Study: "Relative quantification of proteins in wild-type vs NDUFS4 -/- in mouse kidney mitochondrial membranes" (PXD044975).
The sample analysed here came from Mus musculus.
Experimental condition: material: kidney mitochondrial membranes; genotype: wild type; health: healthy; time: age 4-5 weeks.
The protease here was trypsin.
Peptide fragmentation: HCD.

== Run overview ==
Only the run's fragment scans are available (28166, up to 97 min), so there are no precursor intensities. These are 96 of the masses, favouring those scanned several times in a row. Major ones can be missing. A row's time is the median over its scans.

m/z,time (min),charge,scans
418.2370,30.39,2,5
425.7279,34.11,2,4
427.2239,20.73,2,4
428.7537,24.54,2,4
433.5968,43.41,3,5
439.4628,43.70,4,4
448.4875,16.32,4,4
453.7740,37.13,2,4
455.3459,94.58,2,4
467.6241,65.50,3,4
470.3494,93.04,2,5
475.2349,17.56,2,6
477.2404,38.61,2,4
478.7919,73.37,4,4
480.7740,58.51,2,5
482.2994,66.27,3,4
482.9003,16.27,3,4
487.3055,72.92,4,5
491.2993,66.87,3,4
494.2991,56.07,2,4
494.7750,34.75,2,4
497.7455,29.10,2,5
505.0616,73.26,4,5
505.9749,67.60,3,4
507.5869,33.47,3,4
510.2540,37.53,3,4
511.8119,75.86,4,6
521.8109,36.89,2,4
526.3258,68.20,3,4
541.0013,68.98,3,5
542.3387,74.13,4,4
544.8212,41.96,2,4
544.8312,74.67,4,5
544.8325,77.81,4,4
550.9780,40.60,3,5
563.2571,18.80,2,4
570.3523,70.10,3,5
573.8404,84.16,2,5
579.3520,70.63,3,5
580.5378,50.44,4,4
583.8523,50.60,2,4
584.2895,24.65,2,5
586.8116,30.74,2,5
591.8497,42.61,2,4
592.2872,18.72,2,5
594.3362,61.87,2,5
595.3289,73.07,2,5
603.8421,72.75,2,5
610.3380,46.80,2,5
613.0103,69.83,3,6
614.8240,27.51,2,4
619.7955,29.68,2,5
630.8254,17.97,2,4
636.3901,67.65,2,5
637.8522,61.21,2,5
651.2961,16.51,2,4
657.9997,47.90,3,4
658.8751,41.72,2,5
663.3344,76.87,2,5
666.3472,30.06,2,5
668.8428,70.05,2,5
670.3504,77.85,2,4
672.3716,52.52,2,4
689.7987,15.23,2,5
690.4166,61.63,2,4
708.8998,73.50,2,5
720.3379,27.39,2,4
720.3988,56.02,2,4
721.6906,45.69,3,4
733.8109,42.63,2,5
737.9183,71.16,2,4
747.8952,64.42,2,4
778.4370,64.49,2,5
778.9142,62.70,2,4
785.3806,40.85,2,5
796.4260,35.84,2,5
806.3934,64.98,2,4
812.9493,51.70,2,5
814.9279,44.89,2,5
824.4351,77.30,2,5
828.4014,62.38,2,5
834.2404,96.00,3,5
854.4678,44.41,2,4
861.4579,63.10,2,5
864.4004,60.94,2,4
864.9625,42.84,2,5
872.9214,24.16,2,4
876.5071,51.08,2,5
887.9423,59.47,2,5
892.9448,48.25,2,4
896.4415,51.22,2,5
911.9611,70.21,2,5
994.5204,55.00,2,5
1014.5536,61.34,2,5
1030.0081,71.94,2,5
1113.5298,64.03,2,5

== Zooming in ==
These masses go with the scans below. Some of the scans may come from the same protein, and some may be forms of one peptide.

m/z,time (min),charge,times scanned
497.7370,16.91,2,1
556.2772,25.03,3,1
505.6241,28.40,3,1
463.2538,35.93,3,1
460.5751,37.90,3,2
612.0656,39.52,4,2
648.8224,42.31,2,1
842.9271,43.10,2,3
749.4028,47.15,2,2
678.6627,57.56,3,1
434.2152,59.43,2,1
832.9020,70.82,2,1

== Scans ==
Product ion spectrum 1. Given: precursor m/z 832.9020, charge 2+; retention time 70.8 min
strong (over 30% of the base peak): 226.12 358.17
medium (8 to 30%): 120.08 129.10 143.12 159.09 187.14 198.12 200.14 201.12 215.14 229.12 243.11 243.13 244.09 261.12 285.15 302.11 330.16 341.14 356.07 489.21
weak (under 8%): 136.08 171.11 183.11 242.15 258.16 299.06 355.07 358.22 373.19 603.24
Possible peptides:
* TIDWVSFVEVMPQN - 90%
Protein: ATP synthase peripheral stalk subunit d, mitochondrial (Atp5pd, Q9DCX2)
Labelled peaks: 261.12 = y2 | 358.17 = y3 | 489.21 = y4 | 215.14 = b2 | 330.16 = b3 | 243.11 = y2-H2O | 244.09 = y2-NH3 | 341.14 = y3-NH3 | 187.14 = a2 | 198.12 = internal-PQ-CO | 201.12 = internal-ID-CO | 226.12 = internal-PQ | 229.12 = internal-ID | 302.11 = internal-DW | 120.08 = Imm-F | 159.09 = Imm-W

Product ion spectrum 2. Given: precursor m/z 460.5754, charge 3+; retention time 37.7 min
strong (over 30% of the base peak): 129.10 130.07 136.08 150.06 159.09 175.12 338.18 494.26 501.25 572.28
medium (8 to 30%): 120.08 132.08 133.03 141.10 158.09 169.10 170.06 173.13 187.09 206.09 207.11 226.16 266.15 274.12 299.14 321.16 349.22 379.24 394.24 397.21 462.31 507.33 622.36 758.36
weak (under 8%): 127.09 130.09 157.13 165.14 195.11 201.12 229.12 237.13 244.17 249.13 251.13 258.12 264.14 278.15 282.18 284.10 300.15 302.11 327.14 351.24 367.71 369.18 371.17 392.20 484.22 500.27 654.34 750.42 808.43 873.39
Possible peptides:
* KPPAIDWAYYR - 99%
Protein: ATP synthase peripheral stalk subunit d, mitochondrial (Atp5pd, Q9DCX2)
Labelled peaks: 175.12 = y1 | 338.18 = y2 | 501.25 = y3 | 251.13 = y3^2 | 572.28 = y4 | 758.36 = y5 | 873.39 = y6 | 226.16 = b2 | 394.24 = b4 | 507.33 = b5 | 622.36 = b6 | 808.43 = b7 | 158.09 = y1-NH3 | 321.16 = y2-NH3 | 484.22 = y3-NH3 | 371.17 = y5-NH3^2 | 141.10 = internal-PA-CO | 169.10 = internal-PA | 195.11 = internal-PP | 201.12 = internal-ID-CO | 229.12 = internal-ID | 258.12 = internal-WA | 266.15 = internal-PPA | 274.12 = internal-DW-CO | 282.18 = internal-PAI | 299.14 = internal-YY-CO | 302.11 = internal-DW | 327.14 = internal-YY | 379.24 = internal-PPAI | 397.21 = internal-PAID | 494.26 = internal-PPAID | 136.08 = Imm-Y | 159.09 = Imm-W

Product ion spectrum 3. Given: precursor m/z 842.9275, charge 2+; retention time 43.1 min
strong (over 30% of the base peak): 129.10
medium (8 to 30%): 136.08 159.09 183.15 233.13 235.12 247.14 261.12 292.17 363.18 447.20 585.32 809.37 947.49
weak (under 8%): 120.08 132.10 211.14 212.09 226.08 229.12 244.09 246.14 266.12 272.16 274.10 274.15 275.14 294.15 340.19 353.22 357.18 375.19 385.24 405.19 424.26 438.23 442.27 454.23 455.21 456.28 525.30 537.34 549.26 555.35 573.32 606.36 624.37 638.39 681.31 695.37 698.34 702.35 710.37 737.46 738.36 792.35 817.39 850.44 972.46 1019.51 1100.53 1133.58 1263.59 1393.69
Possible peptides:
* KYPYWPHQPIENL - 99%
Protein: ATP synthase peripheral stalk subunit d, mitochondrial (Atp5pd, Q9DCX2)
Labelled peaks: 132.10 = y1 | 246.14 = y2 | 375.19 = y3 | 585.32 = y5 | 850.44 = y7 | 947.49 = y8 | 1133.58 = y9 | 1393.69 = y11 | 292.17 = b2 | 738.36 = b5 | 1100.53 = b8 | 229.12 = y2-NH3 | 357.18 = y3-H2O | 695.37 = y6-H2O | 274.15 = b2-H2O | 275.14 = b2-NH3 | 710.37 = a5 | 340.19 = internal-PIE | 363.18 = internal-PHQ | 447.20 = internal-PYW | 454.23 = internal-PIEN | 549.26 = internal-WPHQ | 573.32 = internal-PHQPI | 681.31 = internal-PYWPH | 702.35 = internal-PHQPIE | 809.37 = internal-PYWPHQ | 136.08 = Imm-Y | 159.09 = Imm-W

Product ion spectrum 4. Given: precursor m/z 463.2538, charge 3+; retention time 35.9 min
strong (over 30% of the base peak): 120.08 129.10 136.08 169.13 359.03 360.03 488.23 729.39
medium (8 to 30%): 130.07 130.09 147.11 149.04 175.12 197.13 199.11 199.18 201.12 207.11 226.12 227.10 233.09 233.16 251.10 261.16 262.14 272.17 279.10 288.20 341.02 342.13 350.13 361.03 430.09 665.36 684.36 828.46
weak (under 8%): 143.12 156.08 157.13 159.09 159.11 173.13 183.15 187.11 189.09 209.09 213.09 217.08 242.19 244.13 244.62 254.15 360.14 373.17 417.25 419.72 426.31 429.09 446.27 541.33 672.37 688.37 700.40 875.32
Possible peptides:
* YN(deam)ALKIPVPEDK - 98%
Protein: ATP synthase peripheral stalk subunit d, mitochondrial (Atp5pd, Q9DCX2)
Labelled peaks: 147.11 = y1 | 262.14 = y2 | 488.23 = y4 | 244.62 = y4^2 | 684.36 = y6 | 279.10 = b2 | 350.13 = b3 | 129.10 = y1-H2O | 130.09 = y1-NH3 | 244.13 = y2-H2O | 373.17 = y3-H2O | 251.10 = a2 | 342.13 = internal-PED | 426.31 = internal-ALKI | 136.08 = Imm-Y

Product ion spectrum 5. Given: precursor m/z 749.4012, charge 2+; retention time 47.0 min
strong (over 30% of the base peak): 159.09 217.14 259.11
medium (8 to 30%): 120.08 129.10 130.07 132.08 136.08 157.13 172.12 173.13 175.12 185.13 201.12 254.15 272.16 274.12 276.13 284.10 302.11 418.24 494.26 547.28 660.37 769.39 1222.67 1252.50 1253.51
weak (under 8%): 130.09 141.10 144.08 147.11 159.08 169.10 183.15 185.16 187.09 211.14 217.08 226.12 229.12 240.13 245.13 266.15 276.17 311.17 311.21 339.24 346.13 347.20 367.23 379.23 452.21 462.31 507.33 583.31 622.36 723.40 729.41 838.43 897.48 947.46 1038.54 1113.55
Possible peptides:
* LASLSEKPPAIDWA - 90%
Protein: ATP synthase peripheral stalk subunit d, mitochondrial (Atp5pd, Q9DCX2)
Labelled peaks: 276.13 = y2 | 769.39 = y7 | 897.48 = y8 | 1113.55 = y10 | 185.13 = b2 | 272.16 = b3 | 729.41 = b7 | 1222.67 = b12 | 254.15 = b3-H2O | 367.23 = b4-H2O | 583.31 = b6-H2O | 157.13 = a2 | 266.15 = internal-PPA | 379.23 = internal-PPAI | 494.26 = internal-PPAID | 159.09 = Imm-W

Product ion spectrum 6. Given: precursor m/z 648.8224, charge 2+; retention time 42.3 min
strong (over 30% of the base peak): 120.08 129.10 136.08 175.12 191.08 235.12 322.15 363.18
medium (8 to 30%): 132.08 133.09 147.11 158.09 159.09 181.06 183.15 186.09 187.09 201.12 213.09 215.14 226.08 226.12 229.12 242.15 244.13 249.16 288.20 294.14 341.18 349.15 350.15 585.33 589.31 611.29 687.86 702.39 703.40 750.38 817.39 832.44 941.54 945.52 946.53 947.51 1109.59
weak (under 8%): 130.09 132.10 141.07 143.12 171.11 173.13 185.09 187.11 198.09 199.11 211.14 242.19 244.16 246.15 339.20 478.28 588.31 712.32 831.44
Possible peptides:
* YWPHQPIENL - 40%
Protein: ATP synthase peripheral stalk subunit d, mitochondrial (Atp5pd, Q9DCX2), if the peptide is right
Labelled peaks: 132.10 = y1 | 246.15 = y2 | 585.33 = y5 | 947.51 = y8 | 350.15 = b2 | 712.32 = b5 | 229.12 = y2-NH3 | 832.44 = y7-H2O | 322.15 = a2 | 339.20 = internal-QPI | 363.18 = internal-PHQ | 136.08 = Imm-Y | 159.09 = Imm-W

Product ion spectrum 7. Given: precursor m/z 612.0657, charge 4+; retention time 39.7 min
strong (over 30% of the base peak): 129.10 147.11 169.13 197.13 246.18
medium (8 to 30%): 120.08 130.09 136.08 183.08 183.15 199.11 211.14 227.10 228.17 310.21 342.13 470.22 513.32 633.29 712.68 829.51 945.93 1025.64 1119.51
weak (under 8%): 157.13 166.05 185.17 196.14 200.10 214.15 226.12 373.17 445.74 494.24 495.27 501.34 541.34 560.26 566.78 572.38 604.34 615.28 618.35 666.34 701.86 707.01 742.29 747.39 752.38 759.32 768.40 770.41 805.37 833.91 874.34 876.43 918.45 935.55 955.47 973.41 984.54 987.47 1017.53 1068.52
Possible peptides:
* IPVPEDKYTALVDQEEKEDVK - 99%
Protein: ATP synthase peripheral stalk subunit d, mitochondrial (Atp5pd, Q9DCX2)
Labelled peaks: 147.11 = y1 | 246.18 = y2 | 618.35 = y5 | 747.39 = y6 | 876.43 = y7 | 1119.51 = y9 | 560.26 = y9^2 | 666.34 = y11^2 | 701.86 = y12^2 | 752.38 = y13^2 | 833.91 = y14^2 | 955.47 = y16^2 | 1068.52 = y18^2 | 712.68 = y18^3 | 211.14 = b2 | 310.21 = b3 | 129.10 = y1-H2O | 130.09 = y1-NH3 | 228.17 = y2-H2O | 987.47 = y8-NH3 | 494.24 = y8-NH3^2 | 183.15 = a2 | 342.13 = internal-PED | 373.17 = internal-EDK | 470.22 = internal-PEDK | 633.29 = internal-PEDKY | 136.08 = Imm-Y

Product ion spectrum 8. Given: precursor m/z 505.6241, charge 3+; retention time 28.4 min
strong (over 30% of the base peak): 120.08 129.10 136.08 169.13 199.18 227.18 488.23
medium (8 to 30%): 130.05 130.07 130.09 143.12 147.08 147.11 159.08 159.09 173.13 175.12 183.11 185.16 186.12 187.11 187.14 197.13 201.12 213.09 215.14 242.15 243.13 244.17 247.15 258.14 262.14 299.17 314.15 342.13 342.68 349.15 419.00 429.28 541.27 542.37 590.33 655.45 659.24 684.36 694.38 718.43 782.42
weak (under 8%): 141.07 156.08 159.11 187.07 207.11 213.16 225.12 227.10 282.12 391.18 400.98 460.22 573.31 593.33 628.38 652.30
Relative to scan 4, this peptide measures about 127.11 Da heavier. The peaks in common include scan 4's y1, y2, y4 and y6.
Possible peptides:
* KYNALKIPVPEDK - 99%
Protein: ATP synthase peripheral stalk subunit d, mitochondrial (Atp5pd, Q9DCX2)
Labelled peaks: 147.11 = y1 | 262.14 = y2 | 488.23 = y4 | 684.36 = y6 | 342.68 = y6^2 | 590.33 = b5 | 718.43 = b6 | 129.10 = y1-H2O | 130.09 = y1-NH3 | 460.22 = b4-NH3 | 573.31 = b5-NH3 | 299.17 = internal-NAL | 342.13 = internal-PED | 349.15 = internal-YNA | 136.08 = Imm-Y

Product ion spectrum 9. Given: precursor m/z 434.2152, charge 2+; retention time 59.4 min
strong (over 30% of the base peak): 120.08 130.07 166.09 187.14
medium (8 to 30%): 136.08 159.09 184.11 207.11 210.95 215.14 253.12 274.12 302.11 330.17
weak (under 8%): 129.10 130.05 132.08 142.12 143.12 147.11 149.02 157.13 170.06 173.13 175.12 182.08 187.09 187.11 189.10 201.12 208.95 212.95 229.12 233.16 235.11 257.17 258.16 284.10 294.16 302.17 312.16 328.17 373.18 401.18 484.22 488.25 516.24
Possible peptides:
* TIDWVSF - 95%
Protein: ATP synthase peripheral stalk subunit d, mitochondrial (Atp5pd, Q9DCX2)
Labelled peaks: 166.09 = y1 | 253.12 = y2 | 215.14 = b2 | 330.17 = b3 | 516.24 = b4 | 235.11 = y2-H2O | 312.16 = b3-H2O | 187.14 = a2 | 302.17 = a3 | 488.25 = a4 | 187.11 = internal-VS | 201.12 = internal-ID-CO | 229.12 = internal-ID | 274.12 = internal-DW-CO | 302.11 = internal-DW | 373.18 = internal-WVS | 401.18 = internal-DWV | 120.08 = Imm-F | 159.09 = Imm-W

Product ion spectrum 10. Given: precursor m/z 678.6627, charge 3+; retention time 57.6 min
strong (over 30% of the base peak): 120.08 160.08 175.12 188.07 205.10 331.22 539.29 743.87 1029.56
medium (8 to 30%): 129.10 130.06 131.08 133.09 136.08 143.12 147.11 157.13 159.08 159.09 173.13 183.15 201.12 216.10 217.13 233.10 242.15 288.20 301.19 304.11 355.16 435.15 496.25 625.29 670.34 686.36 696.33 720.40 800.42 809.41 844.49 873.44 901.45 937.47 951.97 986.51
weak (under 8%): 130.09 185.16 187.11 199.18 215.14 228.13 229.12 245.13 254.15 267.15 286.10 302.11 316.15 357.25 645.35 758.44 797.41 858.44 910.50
Possible peptides:
* MTSDIFFDNFIISGDRR - 99%
Protein: Calnexin (Canx, P35564)
Labelled peaks: 175.12 = y1 | 331.22 = y2 | 539.29 = y9^2 | 670.34 = y11^2 | 743.87 = y12^2 | 800.42 = y13^2 | 901.45 = y15^2 | 951.97 = y16^2 | 233.10 = b2 | 435.15 = b4 | 686.36 = y6-NH3 | 302.11 = b3-H2O | 205.10 = a2 | 286.10 = internal-TSD-H2O | 304.11 = internal-TSD | 316.15 = internal-SDI | 120.08 = Imm-F

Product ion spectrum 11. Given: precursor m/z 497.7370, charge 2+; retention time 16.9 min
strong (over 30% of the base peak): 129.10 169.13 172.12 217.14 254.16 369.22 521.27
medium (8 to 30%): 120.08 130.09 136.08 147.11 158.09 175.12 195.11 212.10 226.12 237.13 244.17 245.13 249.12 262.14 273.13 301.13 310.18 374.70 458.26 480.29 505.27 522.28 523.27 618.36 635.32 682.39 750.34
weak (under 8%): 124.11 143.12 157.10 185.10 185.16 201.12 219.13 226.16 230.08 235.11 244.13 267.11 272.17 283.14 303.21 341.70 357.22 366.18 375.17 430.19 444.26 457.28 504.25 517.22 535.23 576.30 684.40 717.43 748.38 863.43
Possible peptides:
* MIDNPNYK - 99%
Protein: Calnexin (Canx, P35564)
Labelled peaks: 147.11 = y1 | 310.18 = y2 | 521.27 = y4 | 635.32 = y5 | 750.34 = y6 | 863.43 = y7 | 245.13 = b2 | 129.10 = y1-H2O | 130.09 = y1-NH3 | 504.25 = y4-NH3 | 217.14 = a2 | 375.17 = internal-PNY | 136.08 = Imm-Y

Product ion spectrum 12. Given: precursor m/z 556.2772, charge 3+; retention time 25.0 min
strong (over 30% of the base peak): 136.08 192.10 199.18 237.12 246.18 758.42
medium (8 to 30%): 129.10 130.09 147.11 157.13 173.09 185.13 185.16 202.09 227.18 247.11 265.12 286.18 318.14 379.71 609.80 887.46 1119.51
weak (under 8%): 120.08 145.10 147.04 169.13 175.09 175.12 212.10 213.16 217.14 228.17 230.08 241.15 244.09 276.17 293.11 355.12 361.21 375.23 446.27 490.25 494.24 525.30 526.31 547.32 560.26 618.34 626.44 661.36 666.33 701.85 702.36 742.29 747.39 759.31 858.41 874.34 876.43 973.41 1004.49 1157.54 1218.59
Relative to scan 7, this peptide measures about 778.42 Da lighter. The peaks in common include scan 7's y2, y5, y6, y7, y9, y9^2, y11^2 and y12^2.
Possible peptides:
* YTALVDQEEKEDVK - 99%
Protein: ATP synthase peripheral stalk subunit d, mitochondrial (Atp5pd, Q9DCX2)
Labelled peaks: 147.11 = y1 | 246.18 = y2 | 361.21 = y3 | 490.25 = y4 | 618.34 = y5 | 747.39 = y6 | 876.43 = y7 | 1004.49 = y8 | 1119.51 = y9 | 560.26 = y9^2 | 1218.59 = y10 | 609.80 = y10^2 | 666.33 = y11^2 | 701.85 = y12^2 | 265.12 = b2 | 129.10 = y1-H2O | 130.09 = y1-NH3 | 228.17 = y2-H2O | 494.24 = y8-NH3^2 | 247.11 = b2-H2O | 318.14 = b3-H2O | 237.12 = a2 | 145.10 = internal-TA-CO | 157.13 = internal-AL-CO | 173.09 = internal-TA | 185.13 = internal-AL | 185.16 = internal-LV-CO | 213.16 = internal-LV | 244.09 = internal-DQ | 286.18 = internal-TAL | 136.08 = Imm-Y | 702.36 = y12^2 M+1

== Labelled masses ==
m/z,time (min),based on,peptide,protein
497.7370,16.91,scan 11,MIDNPNYK,Canx
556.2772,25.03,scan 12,YTALVDQEEKEDVK,Atp5pd
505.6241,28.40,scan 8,KYNALKIPVPEDK,Atp5pd
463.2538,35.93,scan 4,YN(deam)ALKIPVPEDK,Atp5pd
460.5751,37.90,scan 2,KPPAIDWAYYR,Atp5pd
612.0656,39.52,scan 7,IPVPEDKYTALVDQEEKEDVK,Atp5pd
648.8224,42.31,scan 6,YWPHQPIENL (only a guess),"Atp5pd, if the peptide is right"
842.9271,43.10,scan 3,KYPYWPHQPIENL,Atp5pd
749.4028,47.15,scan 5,LASLSEKPPAIDWA,Atp5pd
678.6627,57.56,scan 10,MTSDIFFDNFIISGDRR,Canx
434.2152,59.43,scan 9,TIDWVSF,Atp5pd
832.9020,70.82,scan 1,TIDWVSFVEVMPQN,Atp5pd

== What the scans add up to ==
- Scans 1, 2, 3, 4, 5, 7, 8, 9 and 12: 9 peptides of ATP synthase peripheral stalk subunit d, mitochondrial (Atp5pd, Q9DCX2). These scans cover residues 10-23, 42-58, 73-99 and 149-161 of its 161 residues. Scan 6 may belong here too.
- Scans 10 and 11: 2 peptides of Calnexin (Canx, P35564). These scans cover residues 374-381 and 430-446 of its 591 residues.